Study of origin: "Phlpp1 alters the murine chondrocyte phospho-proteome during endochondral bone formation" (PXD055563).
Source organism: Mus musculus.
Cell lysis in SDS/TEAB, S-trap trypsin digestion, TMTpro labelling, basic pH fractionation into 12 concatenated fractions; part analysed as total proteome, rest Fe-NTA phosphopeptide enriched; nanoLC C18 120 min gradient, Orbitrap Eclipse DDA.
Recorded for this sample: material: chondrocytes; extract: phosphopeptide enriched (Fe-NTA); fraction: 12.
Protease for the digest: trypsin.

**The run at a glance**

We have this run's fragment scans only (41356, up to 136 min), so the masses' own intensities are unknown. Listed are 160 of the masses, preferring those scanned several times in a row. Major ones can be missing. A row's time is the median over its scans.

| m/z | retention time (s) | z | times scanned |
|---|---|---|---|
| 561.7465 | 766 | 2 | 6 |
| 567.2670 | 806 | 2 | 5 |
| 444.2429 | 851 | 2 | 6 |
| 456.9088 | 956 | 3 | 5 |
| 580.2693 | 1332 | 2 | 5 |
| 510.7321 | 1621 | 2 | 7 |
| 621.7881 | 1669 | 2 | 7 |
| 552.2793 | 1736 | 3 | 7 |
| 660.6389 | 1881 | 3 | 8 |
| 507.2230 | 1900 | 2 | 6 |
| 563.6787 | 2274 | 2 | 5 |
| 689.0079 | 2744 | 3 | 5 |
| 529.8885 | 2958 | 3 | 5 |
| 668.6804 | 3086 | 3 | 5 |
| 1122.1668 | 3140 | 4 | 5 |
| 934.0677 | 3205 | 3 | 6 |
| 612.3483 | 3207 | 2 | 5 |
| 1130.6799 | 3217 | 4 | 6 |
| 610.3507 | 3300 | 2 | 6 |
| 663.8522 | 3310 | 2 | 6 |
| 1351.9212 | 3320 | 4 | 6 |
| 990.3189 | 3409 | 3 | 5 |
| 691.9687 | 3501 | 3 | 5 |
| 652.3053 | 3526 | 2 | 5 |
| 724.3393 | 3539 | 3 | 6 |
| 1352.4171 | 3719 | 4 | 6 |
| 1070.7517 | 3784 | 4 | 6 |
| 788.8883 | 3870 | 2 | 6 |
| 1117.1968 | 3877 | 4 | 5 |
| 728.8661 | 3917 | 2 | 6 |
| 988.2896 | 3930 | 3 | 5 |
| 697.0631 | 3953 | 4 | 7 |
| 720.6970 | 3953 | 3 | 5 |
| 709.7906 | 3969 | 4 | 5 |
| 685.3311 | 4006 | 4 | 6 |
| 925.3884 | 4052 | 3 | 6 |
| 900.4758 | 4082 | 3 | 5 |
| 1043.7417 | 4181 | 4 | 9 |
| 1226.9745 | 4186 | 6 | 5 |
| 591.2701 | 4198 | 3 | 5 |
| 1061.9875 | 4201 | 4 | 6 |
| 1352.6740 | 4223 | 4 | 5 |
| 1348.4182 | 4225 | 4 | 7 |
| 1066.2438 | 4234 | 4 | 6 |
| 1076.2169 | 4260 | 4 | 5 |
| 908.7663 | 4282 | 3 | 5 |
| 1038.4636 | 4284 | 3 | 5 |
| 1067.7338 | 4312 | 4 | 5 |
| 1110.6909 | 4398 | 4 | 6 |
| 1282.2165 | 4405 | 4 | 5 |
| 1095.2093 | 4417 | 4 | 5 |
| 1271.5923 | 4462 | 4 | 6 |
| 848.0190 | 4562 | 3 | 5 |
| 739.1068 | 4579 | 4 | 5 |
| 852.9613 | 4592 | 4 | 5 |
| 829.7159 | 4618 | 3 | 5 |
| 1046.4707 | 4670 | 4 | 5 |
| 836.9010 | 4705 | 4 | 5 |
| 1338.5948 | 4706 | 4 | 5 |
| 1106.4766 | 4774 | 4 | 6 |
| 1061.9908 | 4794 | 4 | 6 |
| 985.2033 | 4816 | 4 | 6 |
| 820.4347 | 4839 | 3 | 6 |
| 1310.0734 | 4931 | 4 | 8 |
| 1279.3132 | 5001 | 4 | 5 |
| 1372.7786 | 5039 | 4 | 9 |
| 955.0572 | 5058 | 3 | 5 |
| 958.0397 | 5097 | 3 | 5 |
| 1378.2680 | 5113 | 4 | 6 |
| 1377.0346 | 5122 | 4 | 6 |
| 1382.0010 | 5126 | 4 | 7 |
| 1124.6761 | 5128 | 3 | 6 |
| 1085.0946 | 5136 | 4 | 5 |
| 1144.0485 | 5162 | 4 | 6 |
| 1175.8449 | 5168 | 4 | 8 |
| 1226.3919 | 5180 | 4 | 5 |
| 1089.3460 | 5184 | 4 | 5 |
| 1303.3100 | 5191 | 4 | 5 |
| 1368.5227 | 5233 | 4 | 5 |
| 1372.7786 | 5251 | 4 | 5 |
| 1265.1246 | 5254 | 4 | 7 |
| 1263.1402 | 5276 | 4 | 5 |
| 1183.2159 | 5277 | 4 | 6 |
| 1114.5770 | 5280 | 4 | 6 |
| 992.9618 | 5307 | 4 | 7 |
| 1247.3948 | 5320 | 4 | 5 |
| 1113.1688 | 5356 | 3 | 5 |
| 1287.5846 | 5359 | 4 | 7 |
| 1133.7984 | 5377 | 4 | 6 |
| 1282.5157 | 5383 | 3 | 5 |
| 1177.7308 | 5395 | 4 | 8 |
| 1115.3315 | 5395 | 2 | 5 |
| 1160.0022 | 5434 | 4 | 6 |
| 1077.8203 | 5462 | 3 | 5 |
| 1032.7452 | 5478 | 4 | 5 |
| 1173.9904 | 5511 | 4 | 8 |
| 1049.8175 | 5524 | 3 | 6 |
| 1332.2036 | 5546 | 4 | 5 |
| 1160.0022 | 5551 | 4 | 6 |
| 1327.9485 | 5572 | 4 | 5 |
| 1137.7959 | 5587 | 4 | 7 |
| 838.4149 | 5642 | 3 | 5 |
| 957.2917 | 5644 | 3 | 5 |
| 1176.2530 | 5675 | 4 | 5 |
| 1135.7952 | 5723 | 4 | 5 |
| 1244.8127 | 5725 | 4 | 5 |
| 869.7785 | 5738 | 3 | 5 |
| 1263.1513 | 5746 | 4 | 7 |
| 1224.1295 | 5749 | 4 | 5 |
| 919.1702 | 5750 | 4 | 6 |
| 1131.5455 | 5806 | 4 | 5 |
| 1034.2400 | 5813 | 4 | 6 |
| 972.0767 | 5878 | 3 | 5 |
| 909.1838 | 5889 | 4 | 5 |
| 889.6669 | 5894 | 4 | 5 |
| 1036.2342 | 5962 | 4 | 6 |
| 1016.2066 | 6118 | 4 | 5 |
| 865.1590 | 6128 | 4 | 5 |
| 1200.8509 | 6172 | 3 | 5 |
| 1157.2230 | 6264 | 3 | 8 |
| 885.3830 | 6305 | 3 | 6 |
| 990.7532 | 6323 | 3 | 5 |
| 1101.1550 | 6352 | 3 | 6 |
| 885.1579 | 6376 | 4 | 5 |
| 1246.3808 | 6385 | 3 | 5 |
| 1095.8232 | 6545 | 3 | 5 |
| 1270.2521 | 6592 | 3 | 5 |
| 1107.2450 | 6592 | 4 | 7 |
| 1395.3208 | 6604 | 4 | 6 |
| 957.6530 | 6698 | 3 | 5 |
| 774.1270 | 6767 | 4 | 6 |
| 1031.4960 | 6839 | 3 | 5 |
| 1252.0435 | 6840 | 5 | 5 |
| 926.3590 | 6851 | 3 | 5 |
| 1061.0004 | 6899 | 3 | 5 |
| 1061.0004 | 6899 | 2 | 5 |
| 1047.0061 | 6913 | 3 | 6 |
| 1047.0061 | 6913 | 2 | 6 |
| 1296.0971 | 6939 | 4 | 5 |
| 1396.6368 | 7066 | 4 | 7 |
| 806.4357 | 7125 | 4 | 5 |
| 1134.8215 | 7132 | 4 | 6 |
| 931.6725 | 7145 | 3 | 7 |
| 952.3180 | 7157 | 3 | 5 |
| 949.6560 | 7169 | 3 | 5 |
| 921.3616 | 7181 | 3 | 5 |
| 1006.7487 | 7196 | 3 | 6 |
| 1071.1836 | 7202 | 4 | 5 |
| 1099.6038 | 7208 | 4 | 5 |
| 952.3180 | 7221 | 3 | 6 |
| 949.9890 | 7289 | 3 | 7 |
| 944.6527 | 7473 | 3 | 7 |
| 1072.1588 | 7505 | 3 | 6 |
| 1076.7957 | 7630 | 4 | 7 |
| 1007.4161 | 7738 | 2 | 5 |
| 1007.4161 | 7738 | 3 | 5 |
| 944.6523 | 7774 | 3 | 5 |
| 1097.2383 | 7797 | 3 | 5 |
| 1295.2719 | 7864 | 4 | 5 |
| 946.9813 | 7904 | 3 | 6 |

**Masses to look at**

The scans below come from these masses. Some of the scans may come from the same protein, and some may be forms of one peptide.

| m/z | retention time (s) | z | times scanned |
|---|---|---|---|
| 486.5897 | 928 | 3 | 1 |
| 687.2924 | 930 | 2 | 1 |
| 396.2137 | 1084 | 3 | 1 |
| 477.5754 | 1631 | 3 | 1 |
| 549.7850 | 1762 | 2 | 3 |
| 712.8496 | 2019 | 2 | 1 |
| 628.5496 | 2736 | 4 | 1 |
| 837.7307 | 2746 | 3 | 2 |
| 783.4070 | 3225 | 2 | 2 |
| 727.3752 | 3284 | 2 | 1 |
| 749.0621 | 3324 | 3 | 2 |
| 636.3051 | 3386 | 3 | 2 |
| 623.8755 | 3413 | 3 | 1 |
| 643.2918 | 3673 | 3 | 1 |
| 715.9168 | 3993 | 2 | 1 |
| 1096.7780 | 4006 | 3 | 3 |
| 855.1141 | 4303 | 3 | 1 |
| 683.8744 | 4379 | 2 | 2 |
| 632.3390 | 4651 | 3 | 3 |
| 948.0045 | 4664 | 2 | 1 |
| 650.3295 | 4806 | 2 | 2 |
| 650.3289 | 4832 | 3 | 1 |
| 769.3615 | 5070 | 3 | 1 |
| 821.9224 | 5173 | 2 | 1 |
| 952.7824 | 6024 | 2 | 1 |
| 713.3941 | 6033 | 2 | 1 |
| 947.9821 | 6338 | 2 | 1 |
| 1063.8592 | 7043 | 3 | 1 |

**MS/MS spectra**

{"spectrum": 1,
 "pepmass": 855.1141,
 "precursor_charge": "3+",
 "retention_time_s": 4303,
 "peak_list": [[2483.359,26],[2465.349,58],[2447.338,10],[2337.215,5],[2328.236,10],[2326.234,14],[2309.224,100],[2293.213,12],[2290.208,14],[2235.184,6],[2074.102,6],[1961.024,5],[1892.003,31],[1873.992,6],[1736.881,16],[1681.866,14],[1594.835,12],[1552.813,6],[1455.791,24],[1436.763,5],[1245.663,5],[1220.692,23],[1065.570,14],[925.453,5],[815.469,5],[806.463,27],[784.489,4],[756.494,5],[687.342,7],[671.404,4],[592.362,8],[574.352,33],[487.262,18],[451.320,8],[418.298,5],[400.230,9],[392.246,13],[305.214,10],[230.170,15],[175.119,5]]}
Putative IDs:
1. (tmtpro)-SLS(ph)PLSGTTDTK(tmtpro)AESPAGR [good, 85%]
2. (tmtpro)-SLSPLS(ph)GTTDTK(tmtpro)AESPAGR [speculative, 10%]
Localization is not certain.
Source protein: Apoptotic chromatin condensation inducer in the nucleus (Acin1, Q9JIX8)
Peak identities (top candidate): 175.119 y1 | 400.230 y4 | 487.262 y5 | 687.342 y7 | 1220.692 y9 | 1436.763 y11 | 1594.835 y13 | 1681.866 y14 | 1892.003 y16 | 392.246 b1 | 1873.992 y16-H2O | 1961.024 y17-H3PO4 | 2074.102 y18-H3PO4 | 574.352 b3-H3PO4 | 671.404 b4-H3PO4 | 784.489 b5-H3PO4 | 1245.663 b10-H3PO4 | 305.214 cleaved tag

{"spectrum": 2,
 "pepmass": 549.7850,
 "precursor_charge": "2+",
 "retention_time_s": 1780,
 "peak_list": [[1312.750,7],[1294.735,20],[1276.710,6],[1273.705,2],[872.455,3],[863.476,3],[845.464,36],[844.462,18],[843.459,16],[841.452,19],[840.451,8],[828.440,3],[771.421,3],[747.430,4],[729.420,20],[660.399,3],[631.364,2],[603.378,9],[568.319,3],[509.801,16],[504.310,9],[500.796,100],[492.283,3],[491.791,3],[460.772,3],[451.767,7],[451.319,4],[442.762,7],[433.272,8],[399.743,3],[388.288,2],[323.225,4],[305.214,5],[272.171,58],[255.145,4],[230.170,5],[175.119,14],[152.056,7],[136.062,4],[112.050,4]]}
Putative IDs:
1. (tmtpro)-QAVGS(ph)PR [firm, 99%]
Source protein: E3 ubiquitin-protein ligase SHPRH (Shprh, Q7TPQ3)
Peak identities: 175.119 y1 | 272.171 y2 | 433.272 b1 | 504.310 b2 | 603.378 b3 | 660.399 b4 | 255.145 y2-NH3 | 568.319 y6-H3PO4 | 729.420 b5-H3PO4 | 500.796 precursor-H3PO4²⁺ | 305.214 cleaved tag

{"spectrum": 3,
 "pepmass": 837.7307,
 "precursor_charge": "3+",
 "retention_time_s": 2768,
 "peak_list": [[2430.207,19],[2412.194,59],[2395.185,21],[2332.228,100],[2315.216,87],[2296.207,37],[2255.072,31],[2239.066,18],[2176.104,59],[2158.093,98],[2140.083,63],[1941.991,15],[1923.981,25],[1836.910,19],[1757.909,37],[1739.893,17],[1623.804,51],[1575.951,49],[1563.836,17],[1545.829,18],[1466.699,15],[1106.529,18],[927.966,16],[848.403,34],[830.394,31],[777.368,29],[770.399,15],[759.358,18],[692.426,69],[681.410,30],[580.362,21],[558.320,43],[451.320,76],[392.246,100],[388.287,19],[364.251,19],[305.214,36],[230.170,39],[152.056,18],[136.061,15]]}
Putative IDs:
1. (tmtpro)-SPS(ph)PDSAASRPQSS(ph)PGSK(tmtpro) [tentative, 60%]
2. (tmtpro)-SPS(ph)PDSAASRPQS(ph)SPGSK(tmtpro) [speculative, 10%]
3. (tmtpro)-SPS(ph)PDS(ph)AASRPQSSPGSK(tmtpro) [speculative, 10%]
4. (tmtpro)-SPS(ph)PDSAAS(ph)RPQSSPGSK(tmtpro) [speculative, 5%]
Localization is not certain.
Source protein: a variant or close relative of Apoptotic chromatin condensation inducer in the nucleus (Acin1, Q9JIX8)
Peak identities (top candidate): 451.320 y1 | 692.426 y4 | 392.246 b1 | 1545.829 y13-H3PO4 | 1757.909 y15-H3PO4 | 558.320 b3-H3PO4 | 770.399 b5-H3PO4 | 364.251 a1 | 305.214 cleaved tag

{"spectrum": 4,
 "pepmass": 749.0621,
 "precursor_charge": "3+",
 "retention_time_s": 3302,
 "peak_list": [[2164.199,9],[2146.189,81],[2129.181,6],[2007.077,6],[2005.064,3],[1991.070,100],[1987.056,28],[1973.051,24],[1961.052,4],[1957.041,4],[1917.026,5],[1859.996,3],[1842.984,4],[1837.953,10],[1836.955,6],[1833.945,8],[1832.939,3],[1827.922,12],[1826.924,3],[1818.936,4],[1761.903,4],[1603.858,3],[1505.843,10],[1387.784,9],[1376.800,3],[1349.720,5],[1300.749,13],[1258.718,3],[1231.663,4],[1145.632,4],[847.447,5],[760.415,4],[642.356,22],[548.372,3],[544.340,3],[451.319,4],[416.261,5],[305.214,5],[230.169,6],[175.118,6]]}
Putative IDs:
1. (ac)-S(ph)K(tmtpro)SESPK(tmtpro)EPEQLR [good, 95%]
Source protein: Heterogeneous nuclear ribonucleoprotein A1 (Hnrnpa1, Q5EBP8)
Peak identities: 175.118 y1 | 416.261 y3 | 642.356 y5 | 1300.749 y8 | 1387.784 y9 | 1603.858 y11 | 544.340 b2-H3PO4 | 760.415 b4-H3PO4 | 847.447 b5-H3PO4 | 1376.800 b7-H3PO4 | 1505.843 b8-H3PO4 | 1859.996 b11-H3PO4 | 305.214 cleaved tag

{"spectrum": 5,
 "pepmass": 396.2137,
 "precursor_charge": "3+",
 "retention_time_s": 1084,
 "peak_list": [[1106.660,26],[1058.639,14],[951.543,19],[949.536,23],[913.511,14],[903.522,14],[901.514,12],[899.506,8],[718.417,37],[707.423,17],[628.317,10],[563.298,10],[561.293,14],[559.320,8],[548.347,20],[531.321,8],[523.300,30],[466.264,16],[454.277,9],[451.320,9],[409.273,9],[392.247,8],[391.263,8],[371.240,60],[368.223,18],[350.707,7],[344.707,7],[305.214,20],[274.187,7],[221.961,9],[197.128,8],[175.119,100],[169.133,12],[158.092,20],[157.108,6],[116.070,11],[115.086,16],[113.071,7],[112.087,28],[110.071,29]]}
Putative IDs:
1. (tmtpro)-SRST(ph)PVR [good, 90%]
2. (tmtpro)-SRS(ph)TPVR [speculative, 5%]
Localization is not certain.
Source protein: Apoptotic chromatin condensation inducer in the nucleus (Acin1, Q9JIX8)
Peak identities (top candidate): 175.119 y1 | 274.187 y2 | 371.240 y3 | 392.247 b1 | 548.347 b2 | 157.108 y1-H2O | 158.092 y1-NH3 | 454.277 y4-H3PO4 | 531.321 b2-NH3 | 718.417 b4-H3PO4 | 112.087 imm(R-NH3) | 305.214 cleaved tag

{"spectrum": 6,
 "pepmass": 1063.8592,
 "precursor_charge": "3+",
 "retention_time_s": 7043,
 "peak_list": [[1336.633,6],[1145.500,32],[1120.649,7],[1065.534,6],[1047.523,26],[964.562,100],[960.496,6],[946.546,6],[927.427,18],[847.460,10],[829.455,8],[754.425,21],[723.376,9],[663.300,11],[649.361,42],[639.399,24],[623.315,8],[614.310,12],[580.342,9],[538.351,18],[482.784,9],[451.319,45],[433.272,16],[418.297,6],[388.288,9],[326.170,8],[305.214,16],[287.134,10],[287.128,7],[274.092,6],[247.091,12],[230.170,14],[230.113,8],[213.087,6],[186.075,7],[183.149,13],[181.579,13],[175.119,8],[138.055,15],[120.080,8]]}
Putative IDs: no peptide assigned

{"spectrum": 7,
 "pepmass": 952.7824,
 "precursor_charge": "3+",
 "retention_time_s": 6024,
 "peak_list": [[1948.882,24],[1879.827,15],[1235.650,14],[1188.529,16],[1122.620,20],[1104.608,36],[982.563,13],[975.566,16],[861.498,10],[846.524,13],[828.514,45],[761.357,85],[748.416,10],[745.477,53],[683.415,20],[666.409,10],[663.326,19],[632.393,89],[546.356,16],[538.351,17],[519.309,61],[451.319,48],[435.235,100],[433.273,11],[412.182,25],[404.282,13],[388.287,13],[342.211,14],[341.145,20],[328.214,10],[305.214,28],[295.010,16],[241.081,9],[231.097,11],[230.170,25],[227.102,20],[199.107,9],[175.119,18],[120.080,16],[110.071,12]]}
Putative IDs: no reliable match

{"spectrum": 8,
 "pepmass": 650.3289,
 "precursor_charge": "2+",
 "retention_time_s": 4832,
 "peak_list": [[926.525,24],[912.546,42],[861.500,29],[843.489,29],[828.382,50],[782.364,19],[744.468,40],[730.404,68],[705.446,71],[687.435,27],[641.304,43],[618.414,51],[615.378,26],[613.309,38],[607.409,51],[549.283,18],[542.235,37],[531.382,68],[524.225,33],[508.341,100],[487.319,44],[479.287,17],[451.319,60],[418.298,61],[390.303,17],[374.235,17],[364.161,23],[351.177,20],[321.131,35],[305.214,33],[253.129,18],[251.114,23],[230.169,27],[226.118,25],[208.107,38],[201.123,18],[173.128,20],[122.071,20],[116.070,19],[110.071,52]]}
Putative IDs:
1. (tmtpro)-LLSSSS(ph)PQP [good, 90%]
2. (tmtpro)-LLSSS(ph)SPQP [speculative, 5%]
Localization is not certain.
Source protein: Telomere length regulation protein TEL2 homolog (Telo2, Q9DC40)
Peak identities (top candidate): 116.070 y1 | 418.298 b1 | 531.382 b2 | 618.414 b3 | 705.446 b4 | 226.118 y2-H2O | 687.435 b4-H2O | 861.500 b6-H3PO4 | 390.303 a1 | 305.214 cleaved tag

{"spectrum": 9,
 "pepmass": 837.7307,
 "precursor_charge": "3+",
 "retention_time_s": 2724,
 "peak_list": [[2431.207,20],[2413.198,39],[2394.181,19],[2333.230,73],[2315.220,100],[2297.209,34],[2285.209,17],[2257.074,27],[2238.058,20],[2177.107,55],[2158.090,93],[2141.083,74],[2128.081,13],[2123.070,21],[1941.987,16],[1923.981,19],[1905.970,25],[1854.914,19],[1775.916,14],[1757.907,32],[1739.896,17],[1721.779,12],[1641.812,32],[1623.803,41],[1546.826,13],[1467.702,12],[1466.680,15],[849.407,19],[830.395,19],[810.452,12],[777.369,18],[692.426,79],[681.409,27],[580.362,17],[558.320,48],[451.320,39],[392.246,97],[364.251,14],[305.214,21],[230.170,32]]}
Putative IDs:
1. (tmtpro)-SPS(ph)PDSAASRPQSS(ph)PGSK(tmtpro) [tentative, 40%]
2. (tmtpro)-SPS(ph)PDSAASRPQS(ph)SPGSK(tmtpro) [speculative, 5%]
3. (tmtpro)-SPS(ph)PDS(ph)AASRPQSSPGSK(tmtpro) [speculative, 5%]
4. other [tentative, 50%]
Localization is not certain.
Source protein: a variant or close relative of Apoptotic chromatin condensation inducer in the nucleus (Acin1, Q9JIX8), if the peptide is right
Peak identities (top candidate): 451.320 y1 | 692.426 y4 | 392.246 b1 | 1467.702 y11-H2O | 1757.907 y15-H3PO4 | 558.320 b3-H3PO4 | 1721.779 b14-H3PO4 | 364.251 a1 | 305.214 cleaved tag

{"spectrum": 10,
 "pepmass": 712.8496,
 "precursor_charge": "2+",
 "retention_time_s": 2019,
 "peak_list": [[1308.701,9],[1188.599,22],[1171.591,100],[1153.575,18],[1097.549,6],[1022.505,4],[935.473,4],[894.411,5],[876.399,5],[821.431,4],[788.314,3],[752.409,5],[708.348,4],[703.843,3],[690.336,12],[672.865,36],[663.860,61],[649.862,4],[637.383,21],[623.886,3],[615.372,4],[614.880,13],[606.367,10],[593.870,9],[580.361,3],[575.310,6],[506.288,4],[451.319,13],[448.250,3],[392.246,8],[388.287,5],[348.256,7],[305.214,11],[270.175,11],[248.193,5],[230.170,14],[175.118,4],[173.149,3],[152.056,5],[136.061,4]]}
Putative IDs:
1. (tmtpro)-SNS(ph)DGEK(tmtpro) [firm, 99%]
Source protein: Guanine nucleotide-binding protein G(s) subunit alpha isoforms XLas (Gnas, Q6R0H7)
Peak identities: 451.319 y1 | 580.361 y2 | 637.383 y3 | 752.409 y4 | 392.246 b1 | 506.288 b2 | 788.314 b4 | 821.431 y5-H3PO4 | 935.473 y6-H3PO4 | 575.310 b3-H3PO4 | 690.336 b4-H3PO4 | 876.399 b6-H3PO4 | 663.860 precursor-H3PO4²⁺ | 703.843 precursor-H2O²⁺ | 305.214 cleaved tag

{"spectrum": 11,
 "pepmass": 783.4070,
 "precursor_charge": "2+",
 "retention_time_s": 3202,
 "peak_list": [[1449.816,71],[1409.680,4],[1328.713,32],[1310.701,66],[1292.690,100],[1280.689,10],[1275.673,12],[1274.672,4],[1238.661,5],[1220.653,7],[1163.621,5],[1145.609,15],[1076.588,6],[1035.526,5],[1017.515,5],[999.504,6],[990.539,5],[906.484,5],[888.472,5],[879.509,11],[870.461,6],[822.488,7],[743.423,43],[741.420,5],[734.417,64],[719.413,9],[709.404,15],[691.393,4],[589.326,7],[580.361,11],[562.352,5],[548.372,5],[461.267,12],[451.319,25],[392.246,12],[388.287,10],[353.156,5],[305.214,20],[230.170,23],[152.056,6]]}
Putative IDs:
1. (tmtpro)-SS(ph)QGLEEK(tmtpro) [firm, 99%]
Source protein: a variant or close relative of Apoptotic chromatin condensation inducer in the nucleus (Acin1, Q9JIX8)
Peak identities: 451.319 y1 | 580.361 y2 | 709.404 y3 | 822.488 y4 | 879.509 y5 | 392.246 b1 | 562.352 y2-H2O | 691.393 y3-H2O | 990.539 y6-NH3 | 1076.588 y7-H3PO4 | 461.267 b2-H3PO4 | 589.326 b3-H3PO4 | 888.472 b6-H3PO4 | 1017.515 b7-H3PO4 | 734.417 precursor-H3PO4²⁺ | 305.214 cleaved tag

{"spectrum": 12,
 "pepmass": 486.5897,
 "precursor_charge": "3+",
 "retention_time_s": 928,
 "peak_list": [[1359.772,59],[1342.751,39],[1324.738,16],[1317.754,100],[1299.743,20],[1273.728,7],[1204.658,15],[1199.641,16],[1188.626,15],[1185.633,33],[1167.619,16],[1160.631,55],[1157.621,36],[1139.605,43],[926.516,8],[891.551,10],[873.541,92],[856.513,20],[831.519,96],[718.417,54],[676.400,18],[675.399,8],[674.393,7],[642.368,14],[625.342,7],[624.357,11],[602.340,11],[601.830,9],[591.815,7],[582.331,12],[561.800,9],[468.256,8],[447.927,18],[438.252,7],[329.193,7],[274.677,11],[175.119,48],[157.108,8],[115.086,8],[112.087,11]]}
Putative IDs:
1. (tmtpro)-SRST(ph)PVRDR [fair, 65%]
2. (tmtpro)-SRS(ph)TPVRDR [speculative, 15%]
3. (tmtpro)-S(ph)RSTPVRDR [speculative, 10%]
Localization is not certain.
Source protein: Apoptotic chromatin condensation inducer in the nucleus (Acin1, Q9JIX8)
Peak identities (top candidate): 175.119 y1 | 642.368 y5 | 274.677 b2²⁺ | 157.108 y1-H2O | 624.357 y5-H2O | 625.342 y5-NH3 | 718.417 b4-H3PO4 | 112.087 imm(R-NH3)

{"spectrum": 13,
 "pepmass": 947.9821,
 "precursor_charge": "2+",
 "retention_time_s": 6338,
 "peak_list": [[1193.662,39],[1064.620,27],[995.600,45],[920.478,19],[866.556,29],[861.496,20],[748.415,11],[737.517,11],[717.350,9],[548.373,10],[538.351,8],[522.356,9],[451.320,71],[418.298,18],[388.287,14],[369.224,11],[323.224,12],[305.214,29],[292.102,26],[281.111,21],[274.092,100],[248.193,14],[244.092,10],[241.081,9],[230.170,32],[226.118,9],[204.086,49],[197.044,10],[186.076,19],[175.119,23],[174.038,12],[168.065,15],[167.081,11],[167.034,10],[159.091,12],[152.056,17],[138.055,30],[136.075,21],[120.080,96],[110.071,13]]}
Putative IDs:
1. (tmtpro)-K(tmtpro)ES(ph)S(ph)M(ox)PK(tmtpro) [good, 90%]
Source protein: Apoptotic chromatin condensation inducer in the nucleus (Acin1, Q9JIX8)
Peak identities: 451.320 y1 | 548.373 y2 | 737.517 b1 | 866.556 b2 | 305.214 cleaved tag

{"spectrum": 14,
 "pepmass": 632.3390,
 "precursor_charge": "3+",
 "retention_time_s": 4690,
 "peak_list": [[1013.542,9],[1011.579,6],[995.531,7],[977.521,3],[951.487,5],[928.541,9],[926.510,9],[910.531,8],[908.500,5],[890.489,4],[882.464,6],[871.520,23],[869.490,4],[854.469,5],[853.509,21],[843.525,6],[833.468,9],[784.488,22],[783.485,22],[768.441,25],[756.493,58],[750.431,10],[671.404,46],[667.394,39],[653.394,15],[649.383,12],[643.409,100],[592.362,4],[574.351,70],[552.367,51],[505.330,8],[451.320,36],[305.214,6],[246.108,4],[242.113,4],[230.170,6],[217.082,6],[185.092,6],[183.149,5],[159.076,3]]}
Relative to scan 1, this peptide measures about 668.33 Da lighter. Shifted by that mass: that scan's y9 to 552.367 (y2 here), y11 to 768.441 (y4 here), y13 to 926.510 (y6 here), y14 to 1013.542 (y7 here).
Putative IDs:
1. (tmtpro)-SLS(ph)PLSGTTDTK(tmtpro) [firm, 99%]
Source protein: Apoptotic chromatin condensation inducer in the nucleus (Acin1, Q9JIX8)
Peak identities: 451.320 y1 | 552.367 y2 | 667.394 y3 | 768.441 y4 | 869.490 y5 | 926.510 y6 | 1013.542 y7 | 505.330 b2 | 882.464 b5 | 649.383 y3-H2O | 750.431 y4-H2O | 908.500 y6-H2O | 995.531 y7-H2O | 574.351 b3-H3PO4 | 671.404 b4-H3PO4 | 784.488 b5-H3PO4 | 871.520 b6-H3PO4 | 951.487 b6-H2O | 928.541 b7-H3PO4 | 854.469 a5 | 159.076 int(GT) | 217.082 int(TD) | 246.108 int(SGT) | 305.214 cleaved tag

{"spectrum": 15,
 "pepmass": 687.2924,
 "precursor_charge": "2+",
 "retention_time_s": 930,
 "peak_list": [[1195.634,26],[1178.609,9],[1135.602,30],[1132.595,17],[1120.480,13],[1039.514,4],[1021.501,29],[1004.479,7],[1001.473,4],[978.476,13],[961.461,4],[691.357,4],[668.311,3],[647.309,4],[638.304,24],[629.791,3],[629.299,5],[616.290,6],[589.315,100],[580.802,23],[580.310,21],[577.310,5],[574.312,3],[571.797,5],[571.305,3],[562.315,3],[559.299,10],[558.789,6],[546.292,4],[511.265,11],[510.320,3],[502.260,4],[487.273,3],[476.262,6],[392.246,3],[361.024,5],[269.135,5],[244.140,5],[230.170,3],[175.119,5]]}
Putative IDs:
1. (tmtpro)-STS(ph)ESRS(ph)R [speculative, 35%]
2. (tmtpro)-ST(ph)SESRS(ph)R [speculative, 30%]
3. (tmtpro)-ST(ph)SES(ph)RSR [speculative, 10%]
4. (tmtpro)-STS(ph)ES(ph)RSR [speculative, 5%]
5. other [speculative, 20%]
Localization is not certain.
Source protein: Apoptotic chromatin condensation inducer in the nucleus (Acin1, Q9JIX8), if the peptide is right
Peak identities (top candidate): 175.119 y1 | 392.246 b1 | 244.140 y2-H3PO4 | 487.273 y4-H3PO4 | 562.315 b3-H3PO4 | 691.357 b4-H3PO4 | 638.304 precursor-H3PO4²⁺

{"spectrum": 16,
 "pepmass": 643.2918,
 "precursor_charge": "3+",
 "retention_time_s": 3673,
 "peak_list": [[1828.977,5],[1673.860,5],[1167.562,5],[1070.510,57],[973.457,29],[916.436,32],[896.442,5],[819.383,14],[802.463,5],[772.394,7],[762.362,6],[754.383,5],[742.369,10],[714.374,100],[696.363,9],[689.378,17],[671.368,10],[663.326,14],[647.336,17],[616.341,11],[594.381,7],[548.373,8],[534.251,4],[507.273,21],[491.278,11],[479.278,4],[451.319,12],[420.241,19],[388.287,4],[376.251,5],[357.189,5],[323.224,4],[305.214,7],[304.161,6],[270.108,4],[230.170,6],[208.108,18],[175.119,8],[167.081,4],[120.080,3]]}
Putative IDs:
1. (tmtpro)-DSSS(ph)PPGPGDLTEER [fair, 75%]
2. (tmtpro)-DSS(ph)SPPGPGDLTEER [speculative, 25%]
Localization is not certain.
Source protein: Signal-induced proliferation-associated protein 1 (Sipa1, P46062)
Peak identities (top candidate): 175.119 y1 | 304.161 y2 | 534.251 y4 | 647.336 y5 | 762.362 y6 | 819.383 y7 | 916.436 y8 | 973.457 y9 | 1070.510 y10 | 1167.562 y11 | 420.241 b1 | 507.273 b2 | 663.326 b4-H3PO4 | 479.278 a2 | 270.108 int(PGD) | 305.214 cleaved tag

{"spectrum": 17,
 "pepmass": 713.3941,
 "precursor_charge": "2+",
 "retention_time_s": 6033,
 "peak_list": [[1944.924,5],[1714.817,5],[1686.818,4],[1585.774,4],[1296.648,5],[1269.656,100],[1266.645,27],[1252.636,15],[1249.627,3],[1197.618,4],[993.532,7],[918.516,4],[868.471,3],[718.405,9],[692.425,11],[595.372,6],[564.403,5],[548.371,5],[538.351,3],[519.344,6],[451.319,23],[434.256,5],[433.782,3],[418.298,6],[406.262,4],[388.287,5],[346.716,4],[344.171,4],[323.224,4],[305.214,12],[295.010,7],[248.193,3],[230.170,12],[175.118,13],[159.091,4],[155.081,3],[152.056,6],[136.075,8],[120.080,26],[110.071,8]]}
Putative IDs:
1. (tmtpro)-EQGVLSFWR [firm, 99%]
Source protein: ADP/ATP translocase 2 (Slc25a5, P51881)
Peak identities: 175.118 y1 | 434.256 b1 | 718.405 b4 | 918.516 b6 | 344.171 y2-NH3 | 406.262 a1 | 120.080 imm(F) | 159.091 imm(W) | 305.214 cleaved tag

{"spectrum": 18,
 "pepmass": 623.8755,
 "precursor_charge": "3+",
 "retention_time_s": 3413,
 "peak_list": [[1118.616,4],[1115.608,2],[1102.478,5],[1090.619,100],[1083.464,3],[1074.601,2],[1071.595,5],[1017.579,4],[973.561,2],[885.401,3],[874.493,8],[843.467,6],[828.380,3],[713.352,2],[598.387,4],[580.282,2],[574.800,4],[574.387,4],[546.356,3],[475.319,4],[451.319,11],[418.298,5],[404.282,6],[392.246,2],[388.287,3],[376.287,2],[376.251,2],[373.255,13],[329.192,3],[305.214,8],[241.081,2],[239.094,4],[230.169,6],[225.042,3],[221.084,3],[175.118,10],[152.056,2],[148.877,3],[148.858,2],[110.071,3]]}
Putative IDs: no reliable match
Several fragments fit a peptide of similar m/z: (tmtpro)-VAVQGDVVR (2+), giving 175.118 y1 | 373.255 y3 | 475.319 b2 | 574.387 b3 | 843.467 y8 | 874.493 b6 | 973.561 b7

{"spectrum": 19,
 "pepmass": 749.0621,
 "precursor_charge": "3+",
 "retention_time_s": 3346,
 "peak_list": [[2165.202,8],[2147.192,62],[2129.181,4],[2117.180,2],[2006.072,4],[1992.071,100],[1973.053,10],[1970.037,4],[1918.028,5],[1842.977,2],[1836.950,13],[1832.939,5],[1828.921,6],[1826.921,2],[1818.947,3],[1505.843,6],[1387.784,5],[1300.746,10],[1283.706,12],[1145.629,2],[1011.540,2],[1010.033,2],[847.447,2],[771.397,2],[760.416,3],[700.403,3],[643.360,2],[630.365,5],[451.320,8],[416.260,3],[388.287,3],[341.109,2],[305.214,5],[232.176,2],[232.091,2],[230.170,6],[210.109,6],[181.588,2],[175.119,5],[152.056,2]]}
The same precursor as scan 4. Recurring here: that scan's y1, y3, y8 and y9.
Putative IDs:
1. (ac)-S(ph)K(tmtpro)SESPK(tmtpro)EPEQLR [fair, 65%]
2. (ac)-SK(tmtpro)S(ph)ESPK(tmtpro)EPEQLR [speculative, 25%]
3. (ac)-SK(tmtpro)SES(ph)PK(tmtpro)EPEQLR [speculative, 5%]
Localization is not certain.
Source protein: Heterogeneous nuclear ribonucleoprotein A1 (Hnrnpa1, Q5EBP8)
Peak identities (top candidate): 175.119 y1 | 416.260 y3 | 771.397 y6 | 1300.746 y8 | 1387.784 y9 | 760.416 b4-H3PO4 | 847.447 b5-H3PO4 | 1505.843 b8-H3PO4 | 305.214 cleaved tag

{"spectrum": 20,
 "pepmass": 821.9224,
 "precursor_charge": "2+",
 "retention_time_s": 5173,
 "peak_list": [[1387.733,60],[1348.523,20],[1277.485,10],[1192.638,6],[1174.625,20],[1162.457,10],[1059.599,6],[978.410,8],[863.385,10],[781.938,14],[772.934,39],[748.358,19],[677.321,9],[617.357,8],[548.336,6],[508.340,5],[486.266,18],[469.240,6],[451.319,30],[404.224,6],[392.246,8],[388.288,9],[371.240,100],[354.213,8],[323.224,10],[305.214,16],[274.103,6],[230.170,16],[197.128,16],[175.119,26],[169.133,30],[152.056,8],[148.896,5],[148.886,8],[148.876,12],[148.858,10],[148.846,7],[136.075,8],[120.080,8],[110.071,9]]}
Putative IDs:
1. (tmtpro)-SGVS(ph)ITIDDPVR [good, 85%]
2. (tmtpro)-SGVSIT(ph)IDDPVR [speculative, 10%]
Localization is not certain.
Source protein: Apoptotic chromatin condensation inducer in the nucleus (Acin1, Q9JIX8)
Peak identities (top candidate): 175.119 y1 | 371.240 y3 | 486.266 y4 | 392.246 b1 | 548.336 b3 | 354.213 y3-NH3 | 469.240 y4-NH3 | 617.357 b4-H3PO4 | 1059.599 b8-H3PO4 | 1174.625 b9-H3PO4 | 772.934 precursor-H3PO4²⁺ | 305.214 cleaved tag

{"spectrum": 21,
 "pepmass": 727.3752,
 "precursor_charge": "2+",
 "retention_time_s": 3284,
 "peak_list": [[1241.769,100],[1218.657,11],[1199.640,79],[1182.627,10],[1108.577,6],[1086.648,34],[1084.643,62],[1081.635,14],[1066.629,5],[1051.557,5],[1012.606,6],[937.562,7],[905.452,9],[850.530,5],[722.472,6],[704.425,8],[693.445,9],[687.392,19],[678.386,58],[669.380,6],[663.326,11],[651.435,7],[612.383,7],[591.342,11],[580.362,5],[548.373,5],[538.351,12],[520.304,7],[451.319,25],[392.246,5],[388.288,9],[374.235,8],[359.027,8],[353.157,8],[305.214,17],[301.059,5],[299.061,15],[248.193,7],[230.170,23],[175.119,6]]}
Putative IDs:
1. (tmtpro)-SSS(ph)DLEK(tmtpro) [tentative, 45%]
2. (tmtpro)-SS(ph)SDLEK(tmtpro) [tentative, 45%]
3. (tmtpro)-S(ph)SSDLEK(tmtpro) [speculative, 10%]
Localization is not certain.
Source protein: Inactive tyrosine-protein kinase PRAG1 (Prag1, Q571I4)
Peak identities (top candidate): 451.319 y1 | 580.362 y2 | 693.445 y3 | 392.246 b1 | 663.326 b4-H3PO4 | 905.452 b6-H3PO4 | 678.386 precursor-H3PO4²⁺ | 305.214 cleaved tag

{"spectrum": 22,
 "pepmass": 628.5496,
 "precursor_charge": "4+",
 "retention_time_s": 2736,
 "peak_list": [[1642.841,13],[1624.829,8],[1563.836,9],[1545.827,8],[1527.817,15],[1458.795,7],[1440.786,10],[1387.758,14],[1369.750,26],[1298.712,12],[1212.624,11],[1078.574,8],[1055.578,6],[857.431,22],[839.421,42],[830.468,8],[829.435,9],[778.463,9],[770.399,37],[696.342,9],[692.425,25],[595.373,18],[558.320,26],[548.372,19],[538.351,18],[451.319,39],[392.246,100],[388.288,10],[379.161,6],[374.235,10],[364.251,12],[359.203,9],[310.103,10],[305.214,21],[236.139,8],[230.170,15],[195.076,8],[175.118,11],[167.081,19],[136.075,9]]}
Putative IDs:
1. (tmtpro)-SPS(ph)PDSAASRPQSS(ph)PGSK(tmtpro) [tentative, 60%]
2. (tmtpro)-SPS(ph)PDSAAS(ph)RPQSSPGSK(tmtpro) [speculative, 20%]
3. (tmtpro)-SPS(ph)PDSAASRPQS(ph)SPGSK(tmtpro) [speculative, 15%]
Localization is not certain.
Source protein: a variant or close relative of Apoptotic chromatin condensation inducer in the nucleus (Acin1, Q9JIX8)
Peak identities (top candidate): 451.319 y1 | 538.351 y2 | 595.373 y3 | 692.425 y4 | 392.246 b1 | 1387.758 y11-H3PO4 | 1458.795 y12-H3PO4 | 1545.827 y13-H3PO4 | 558.320 b3-H3PO4 | 770.399 b5-H3PO4 | 857.431 b6-H3PO4 | 364.251 a1 | 305.214 cleaved tag

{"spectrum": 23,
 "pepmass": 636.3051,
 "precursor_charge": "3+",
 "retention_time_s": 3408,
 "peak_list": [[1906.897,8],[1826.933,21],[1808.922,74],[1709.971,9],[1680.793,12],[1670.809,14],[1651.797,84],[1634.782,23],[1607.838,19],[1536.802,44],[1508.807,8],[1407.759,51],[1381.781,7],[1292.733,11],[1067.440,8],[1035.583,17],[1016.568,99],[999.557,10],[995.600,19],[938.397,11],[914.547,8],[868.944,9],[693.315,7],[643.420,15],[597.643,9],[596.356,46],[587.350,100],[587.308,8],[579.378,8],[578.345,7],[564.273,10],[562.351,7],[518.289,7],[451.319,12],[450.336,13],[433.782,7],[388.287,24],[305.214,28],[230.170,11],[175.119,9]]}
Putative IDs:
1. (tmtpro)-RLS(ph)VENMESSSQR [good, 90%]
Source protein: E3 ubiquitin-protein ligase RLIM (Rlim, Q9WTV7)
Peak identities: 175.119 y1 | 564.273 y5 | 693.315 y6 | 938.397 y8 | 1067.440 y9 | 643.420 b3-H3PO4 | 1906.897 precursor | 305.214 cleaved tag

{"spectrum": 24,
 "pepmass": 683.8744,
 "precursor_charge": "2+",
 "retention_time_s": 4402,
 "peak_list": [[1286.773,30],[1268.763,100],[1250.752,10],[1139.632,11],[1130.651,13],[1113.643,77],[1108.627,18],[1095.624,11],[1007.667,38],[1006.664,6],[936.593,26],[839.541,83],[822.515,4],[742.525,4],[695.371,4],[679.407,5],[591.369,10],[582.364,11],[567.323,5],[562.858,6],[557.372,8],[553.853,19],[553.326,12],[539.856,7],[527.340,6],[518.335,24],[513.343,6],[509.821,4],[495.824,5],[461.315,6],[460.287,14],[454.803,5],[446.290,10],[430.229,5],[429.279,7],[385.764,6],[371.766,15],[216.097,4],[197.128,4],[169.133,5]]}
Putative IDs:
1. (tmtpro)-RLPVS(ph)PVAGS [firm, 99%]
Source protein: U3 small nucleolar RNA-interacting protein 2 (Rrp9, Q91WM3)
Peak identities: 430.229 y5 | 461.315 b1 | 567.323 b7²⁺ | 216.097 y3-H2O | 695.371 y8-H3PO4 | 557.372 b2-NH3 | 839.541 b5-H3PO4 | 936.593 b6-H3PO4 | 518.335 b7-H3PO4²⁺ | 553.853 b8-H3PO4²⁺ | 582.364 b9-H3PO4²⁺

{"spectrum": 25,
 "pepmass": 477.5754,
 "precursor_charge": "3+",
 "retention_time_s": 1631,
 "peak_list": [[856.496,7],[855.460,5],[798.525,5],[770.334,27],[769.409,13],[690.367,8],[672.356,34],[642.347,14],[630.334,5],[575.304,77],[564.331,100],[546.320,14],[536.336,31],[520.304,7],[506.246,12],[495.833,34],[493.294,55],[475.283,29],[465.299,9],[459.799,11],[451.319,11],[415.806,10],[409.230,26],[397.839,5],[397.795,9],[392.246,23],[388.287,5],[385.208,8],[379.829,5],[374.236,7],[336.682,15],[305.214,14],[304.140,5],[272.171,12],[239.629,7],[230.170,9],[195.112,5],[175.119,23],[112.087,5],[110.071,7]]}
Putative IDs:
1. (tmtpro)-STAPPPS(ph)PHR [firm, 99%]
Source protein: Tight junction-associated protein 1 (Tjap1, Q9DCD5)
Peak identities: 175.119 y1 | 409.230 y3 | 770.334 y6 | 392.246 b1 | 493.294 b2 | 564.331 b3 | 239.629 y4-H3PO4²⁺ | 575.304 y5-H3PO4 | 672.356 y6-H3PO4 | 336.682 y6-H3PO4²⁺ | 769.409 y7-H3PO4 | 385.208 y7-H3PO4²⁺ | 475.283 b2-H2O | 546.320 b3-H2O | 465.299 a2 | 536.336 a3 | 195.112 int(PP) | 110.071 imm(H) | 112.087 imm(R-NH3) | 305.214 cleaved tag

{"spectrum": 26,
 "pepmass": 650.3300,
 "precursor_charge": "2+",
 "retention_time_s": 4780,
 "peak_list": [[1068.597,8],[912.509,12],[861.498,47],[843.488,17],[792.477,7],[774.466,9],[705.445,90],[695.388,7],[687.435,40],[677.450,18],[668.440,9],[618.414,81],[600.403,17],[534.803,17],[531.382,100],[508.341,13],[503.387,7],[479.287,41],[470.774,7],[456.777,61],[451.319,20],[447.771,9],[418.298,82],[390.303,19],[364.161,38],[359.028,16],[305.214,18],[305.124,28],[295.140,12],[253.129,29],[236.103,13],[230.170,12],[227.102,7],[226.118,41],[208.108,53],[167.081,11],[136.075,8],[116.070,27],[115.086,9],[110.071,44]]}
The same precursor as scan 8. Shared peaks include that scan's b1, b2, b3, b4 and y1.
Putative IDs:
1. (tmtpro)-LLSSSS(ph)PQP [firm, 99%]
Source protein: Telomere length regulation protein TEL2 homolog (Telo2, Q9DC40)
Peak identities: 116.070 y1 | 418.298 b1 | 531.382 b2 | 618.414 b3 | 705.445 b4 | 792.477 b5 | 226.118 y2-H2O | 227.102 y2-NH3 | 600.403 b3-H2O | 687.435 b4-H2O | 774.466 b5-H2O | 861.498 b6-H3PO4 | 390.303 a1 | 503.387 a2 | 677.450 a4 | 305.214 cleaved tag

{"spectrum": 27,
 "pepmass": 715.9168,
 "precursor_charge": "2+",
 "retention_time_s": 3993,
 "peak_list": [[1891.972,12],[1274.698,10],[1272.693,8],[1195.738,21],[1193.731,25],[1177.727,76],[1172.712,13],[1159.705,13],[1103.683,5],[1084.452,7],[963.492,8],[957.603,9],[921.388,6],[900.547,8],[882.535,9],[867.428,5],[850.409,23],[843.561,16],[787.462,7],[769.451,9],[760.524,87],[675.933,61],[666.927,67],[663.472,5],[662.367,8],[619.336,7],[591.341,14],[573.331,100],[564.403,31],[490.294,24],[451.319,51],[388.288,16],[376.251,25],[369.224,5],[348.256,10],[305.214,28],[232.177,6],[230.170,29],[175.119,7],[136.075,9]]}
Putative IDs:
1. (tmtpro)-ANT(ph)PVLK(tmtpro) [firm, 99%]
Source protein: Transducin-like enhancer protein 1 (Tle1, Q62440)
Peak identities: 451.319 y1 | 564.403 y2 | 663.472 y3 | 760.524 y4 | 376.251 b1 | 490.294 b2 | 867.428 b5 | 843.561 y5-H3PO4 | 957.603 y6-H3PO4 | 573.331 b3-H3PO4 | 769.451 b5-H3PO4 | 850.409 b5-NH3 | 882.535 b6-H3PO4 | 963.492 b6-NH3 | 348.256 a1 | 666.927 precursor-H3PO4²⁺ | 305.214 cleaved tag

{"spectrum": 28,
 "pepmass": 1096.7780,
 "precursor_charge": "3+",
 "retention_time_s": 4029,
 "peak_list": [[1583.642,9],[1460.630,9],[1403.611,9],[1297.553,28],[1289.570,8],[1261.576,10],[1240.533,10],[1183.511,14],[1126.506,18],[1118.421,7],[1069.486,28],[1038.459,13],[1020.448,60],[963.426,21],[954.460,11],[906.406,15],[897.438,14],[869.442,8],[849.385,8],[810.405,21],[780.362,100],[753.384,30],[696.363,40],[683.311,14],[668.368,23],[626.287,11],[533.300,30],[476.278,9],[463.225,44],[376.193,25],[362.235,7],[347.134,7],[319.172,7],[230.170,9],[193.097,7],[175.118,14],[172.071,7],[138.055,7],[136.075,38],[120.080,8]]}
Putative IDs:
1. (tmtpro)-GGGGYGGSGDGYNGFGNDGGYGGGS(ph)PGYSGGSR [firm, 99%]
Source protein: Heterogeneous nuclear ribonucleoprotein A1 (Hnrnpa1, Q5EBP8)
Peak identities: 175.118 y1 | 319.172 y3 | 376.193 y4 | 463.225 y5 | 626.287 y6 | 683.311 y7 | 780.362 y8 | 1118.421 y12 | 362.235 b1 | 476.278 b3 | 533.300 b4 | 696.363 b5 | 753.384 b6 | 810.405 b7 | 897.438 b8 | 954.460 b9 | 1069.486 b10 | 1126.506 b11 | 1289.570 b12 | 1403.611 b13 | 1460.630 b14 | 849.385 y9-H3PO4 | 906.406 y10-H3PO4 | 963.426 y11-H3PO4 | 1020.448 y12-H3PO4 | 1183.511 y13-H3PO4 | 1240.533 y14-H3PO4 | 1297.553 y15-H3PO4 | 1583.642 y18-H3PO4 | 668.368 a5 | 869.442 a8 | 1261.576 a12 | 172.071 int(NG) | 120.080 imm(F) | 136.075 imm(Y)

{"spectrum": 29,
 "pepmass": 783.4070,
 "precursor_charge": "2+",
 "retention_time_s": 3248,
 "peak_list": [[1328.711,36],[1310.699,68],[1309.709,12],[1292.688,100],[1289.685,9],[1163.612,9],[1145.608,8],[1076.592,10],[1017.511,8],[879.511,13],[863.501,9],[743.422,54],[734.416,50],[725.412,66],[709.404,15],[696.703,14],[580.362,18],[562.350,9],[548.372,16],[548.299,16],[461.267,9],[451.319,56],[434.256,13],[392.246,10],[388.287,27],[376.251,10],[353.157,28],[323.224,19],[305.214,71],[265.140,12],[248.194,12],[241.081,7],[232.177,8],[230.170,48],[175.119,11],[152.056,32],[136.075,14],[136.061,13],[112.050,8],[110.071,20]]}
The same precursor as scan 11. The peaks in common include that scan's b1, y1, y2, y3 and y5.
Putative IDs:
1. (tmtpro)-SS(ph)QGLEEK(tmtpro) [firm, 98%]
Source protein: a variant or close relative of Apoptotic chromatin condensation inducer in the nucleus (Acin1, Q9JIX8)
Peak identities: 451.319 y1 | 580.362 y2 | 709.404 y3 | 879.511 y5 | 392.246 b1 | 562.350 y2-H2O | 1076.592 y7-H3PO4 | 461.267 b2-H3PO4 | 1017.511 b7-H3PO4 | 734.416 precursor-H3PO4²⁺ | 305.214 cleaved tag

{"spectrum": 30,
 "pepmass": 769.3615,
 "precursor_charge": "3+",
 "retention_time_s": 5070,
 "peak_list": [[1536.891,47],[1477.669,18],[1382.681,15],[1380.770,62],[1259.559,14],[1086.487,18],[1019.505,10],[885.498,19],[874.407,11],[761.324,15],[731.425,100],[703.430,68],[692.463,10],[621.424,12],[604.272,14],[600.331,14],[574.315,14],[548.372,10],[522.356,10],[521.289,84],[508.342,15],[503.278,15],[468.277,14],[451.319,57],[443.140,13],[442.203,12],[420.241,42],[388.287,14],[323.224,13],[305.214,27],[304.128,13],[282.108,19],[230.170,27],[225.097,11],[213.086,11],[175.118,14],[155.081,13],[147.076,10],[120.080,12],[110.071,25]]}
Putative IDs:
1. (tmtpro)-DTPLPGPAS(ph)PDLMTSHSAQ [firm, 99%]
Source protein: Nuclear factor of activated T-cells c3 isoform IB-deltaXa (Nfatc3, Q3UZ64)
Peak identities: 147.076 y1 | 442.203 y4 | 761.324 y7 | 874.407 y8 | 1086.487 y10 | 420.241 b1 | 521.289 b2 | 731.425 b4 | 885.498 b6 | 1477.669 y15-H3PO4 | 503.278 b2-H2O | 600.331 b3-H2O | 703.430 a4 | 155.081 int(PG) | 213.086 int(PD) | 225.097 int(SH) | 110.071 imm(H) | 305.214 cleaved tag

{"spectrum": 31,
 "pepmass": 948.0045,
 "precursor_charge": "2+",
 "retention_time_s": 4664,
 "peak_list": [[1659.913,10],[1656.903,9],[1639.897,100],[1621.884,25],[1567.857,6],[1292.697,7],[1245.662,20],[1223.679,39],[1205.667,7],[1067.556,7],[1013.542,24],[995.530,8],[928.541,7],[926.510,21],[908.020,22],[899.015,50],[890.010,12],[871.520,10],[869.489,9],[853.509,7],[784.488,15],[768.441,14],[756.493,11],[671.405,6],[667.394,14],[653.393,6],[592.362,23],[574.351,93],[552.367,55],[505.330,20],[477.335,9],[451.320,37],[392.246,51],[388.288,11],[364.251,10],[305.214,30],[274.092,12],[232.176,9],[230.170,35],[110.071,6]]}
Same neutral mass as scan 14, in a different charge state and at about the same time. The peaks in common include that scan's b2, y1, y2, y3, y4, y5, y6 and y7.
Putative IDs:
1. (tmtpro)-SLS(ph)PLSGTTDTK(tmtpro) [firm, 98%]
Source protein: Apoptotic chromatin condensation inducer in the nucleus (Acin1, Q9JIX8)
Peak identities: 451.320 y1 | 552.367 y2 | 667.394 y3 | 768.441 y4 | 869.489 y5 | 926.510 y6 | 1013.542 y7 | 1223.679 y9 | 392.246 b1 | 505.330 b2 | 995.530 y7-H2O | 1205.667 y9-H2O | 1292.697 y10-H3PO4 | 574.351 b3-H3PO4 | 671.405 b4-H3PO4 | 784.488 b5-H3PO4 | 871.520 b6-H3PO4 | 928.541 b7-H3PO4 | 1245.662 b10-H3PO4 | 364.251 a1 | 477.335 a2 | 899.015 precursor-H3PO4²⁺ | 305.214 cleaved tag

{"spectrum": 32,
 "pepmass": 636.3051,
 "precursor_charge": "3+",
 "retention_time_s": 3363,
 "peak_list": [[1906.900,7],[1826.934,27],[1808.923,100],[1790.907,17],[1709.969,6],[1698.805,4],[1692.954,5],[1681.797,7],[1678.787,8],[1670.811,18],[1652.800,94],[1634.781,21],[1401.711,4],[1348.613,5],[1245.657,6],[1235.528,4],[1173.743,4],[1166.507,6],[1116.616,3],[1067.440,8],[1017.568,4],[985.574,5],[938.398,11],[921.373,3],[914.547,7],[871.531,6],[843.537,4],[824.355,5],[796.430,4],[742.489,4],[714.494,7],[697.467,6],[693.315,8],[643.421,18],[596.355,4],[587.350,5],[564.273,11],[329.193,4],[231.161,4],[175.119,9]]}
Same precursor as scan 23. Recurring here: scan 23's y1, y5, y6, y8 and y9.
Putative IDs:
1. (tmtpro)-RLS(ph)VENMESSSQR [firm, 99%]
Source protein: E3 ubiquitin-protein ligase RLIM (Rlim, Q9WTV7)
Peak identities: 175.119 y1 | 564.273 y5 | 693.315 y6 | 824.355 y7 | 938.398 y8 | 1067.440 y9 | 1166.507 y10 | 231.161 b1²⁺ | 921.373 y8-NH3 | 1235.528 y11-H3PO4 | 1348.613 y12-H3PO4 | 643.421 b3-H3PO4 | 742.489 b4-H3PO4 | 871.531 b5-H3PO4 | 985.574 b6-H3PO4 | 1116.616 b7-H3PO4 | 1245.657 b8-H3PO4 | 1906.900 precursor

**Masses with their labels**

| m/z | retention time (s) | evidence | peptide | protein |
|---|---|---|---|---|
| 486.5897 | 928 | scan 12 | (tmtpro)-SRST(ph)PVRDR (site uncertain) | Acin1 |
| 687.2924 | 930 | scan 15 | (tmtpro)-STS(ph)ESRS(ph)R (only a guess) | Acin1, if the peptide is right |
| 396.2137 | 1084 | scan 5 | (tmtpro)-SRST(ph)PVR (site uncertain) | Acin1 |
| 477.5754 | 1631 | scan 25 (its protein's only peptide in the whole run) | (tmtpro)-STAPPPS(ph)PHR | Tjap1 (rests on one peptide) |
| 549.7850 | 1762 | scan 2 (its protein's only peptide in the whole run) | (tmtpro)-QAVGS(ph)PR | Shprh (rests on one peptide) |
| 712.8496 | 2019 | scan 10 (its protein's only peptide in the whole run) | (tmtpro)-SNS(ph)DGEK(tmtpro) | Gnas (rests on one peptide) |
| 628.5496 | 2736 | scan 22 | (tmtpro)-SPS(ph)PDSAASRPQSS(ph)PGSK(tmtpro) (site uncertain) | a variant or close relative of Acin1 |
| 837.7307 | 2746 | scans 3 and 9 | (tmtpro)-SPS(ph)PDSAASRPQSS(ph)PGSK(tmtpro) (site uncertain) | a variant or close relative of Acin1 |
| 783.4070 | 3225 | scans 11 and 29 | (tmtpro)-SS(ph)QGLEEK(tmtpro) | a variant or close relative of Acin1 |
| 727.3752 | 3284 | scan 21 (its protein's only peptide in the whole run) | (tmtpro)-SSS(ph)DLEK(tmtpro) (site uncertain) | Prag1 (rests on one peptide) |
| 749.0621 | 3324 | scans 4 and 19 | (ac)-S(ph)K(tmtpro)SESPK(tmtpro)EPEQLR | Hnrnpa1 |
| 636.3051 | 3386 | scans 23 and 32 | (tmtpro)-RLS(ph)VENMESSSQR | Rlim |
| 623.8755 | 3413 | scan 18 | unassigned | - |
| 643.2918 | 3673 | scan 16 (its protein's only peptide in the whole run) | (tmtpro)-DSSS(ph)PPGPGDLTEER (site uncertain) | Sipa1 (rests on one peptide) |
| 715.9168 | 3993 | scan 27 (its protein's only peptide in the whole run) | (tmtpro)-ANT(ph)PVLK(tmtpro) | Tle1 (rests on one peptide) |
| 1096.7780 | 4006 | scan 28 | (tmtpro)-GGGGYGGSGDGYNGFGNDGGYGGGS(ph)PGYSGGSR | Hnrnpa1 |
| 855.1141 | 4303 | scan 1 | (tmtpro)-SLS(ph)PLSGTTDTK(tmtpro)AESPAGR (site uncertain) | Acin1 |
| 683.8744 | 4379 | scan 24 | (tmtpro)-RLPVS(ph)PVAGS | Rrp9 |
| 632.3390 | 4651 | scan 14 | (tmtpro)-SLS(ph)PLSGTTDTK(tmtpro) | Acin1 |
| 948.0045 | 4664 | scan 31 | (tmtpro)-SLS(ph)PLSGTTDTK(tmtpro) | Acin1 |
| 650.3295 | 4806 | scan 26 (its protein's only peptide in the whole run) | (tmtpro)-LLSSSS(ph)PQP | Telo2 (rests on one peptide) |
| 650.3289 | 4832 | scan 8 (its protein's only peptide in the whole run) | (tmtpro)-LLSSSS(ph)PQP (site uncertain) | Telo2 (rests on one peptide) |
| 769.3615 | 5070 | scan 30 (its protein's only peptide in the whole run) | (tmtpro)-DTPLPGPAS(ph)PDLMTSHSAQ | Nfatc3 (rests on one peptide) |
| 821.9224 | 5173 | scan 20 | (tmtpro)-SGVS(ph)ITIDDPVR (site uncertain) | Acin1 |
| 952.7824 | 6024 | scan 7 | unassigned | - |
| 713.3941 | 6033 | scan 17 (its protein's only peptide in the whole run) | (tmtpro)-EQGVLSFWR | Slc25a5 (rests on one peptide) |
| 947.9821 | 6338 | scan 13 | (tmtpro)-K(tmtpro)ES(ph)S(ph)M(ox)PK(tmtpro) | Acin1 |
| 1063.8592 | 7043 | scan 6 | unassigned | - |

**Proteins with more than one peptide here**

- Scans 1, 3, 5, 11, 12, 13, 14, 20, 22, 29 and 31: 8 peptides of Apoptotic chromatin condensation inducer in the nucleus (Acin1, Q9JIX8) or of its close relatives. Scans 9 and 15 may belong here too.
- Scans 4, 19 and 28: 2 peptides of Heterogeneous nuclear ribonucleoprotein A1 (Hnrnpa1, Q5EBP8). These scans cover residues 2-14 and 233-265 of its 373 residues.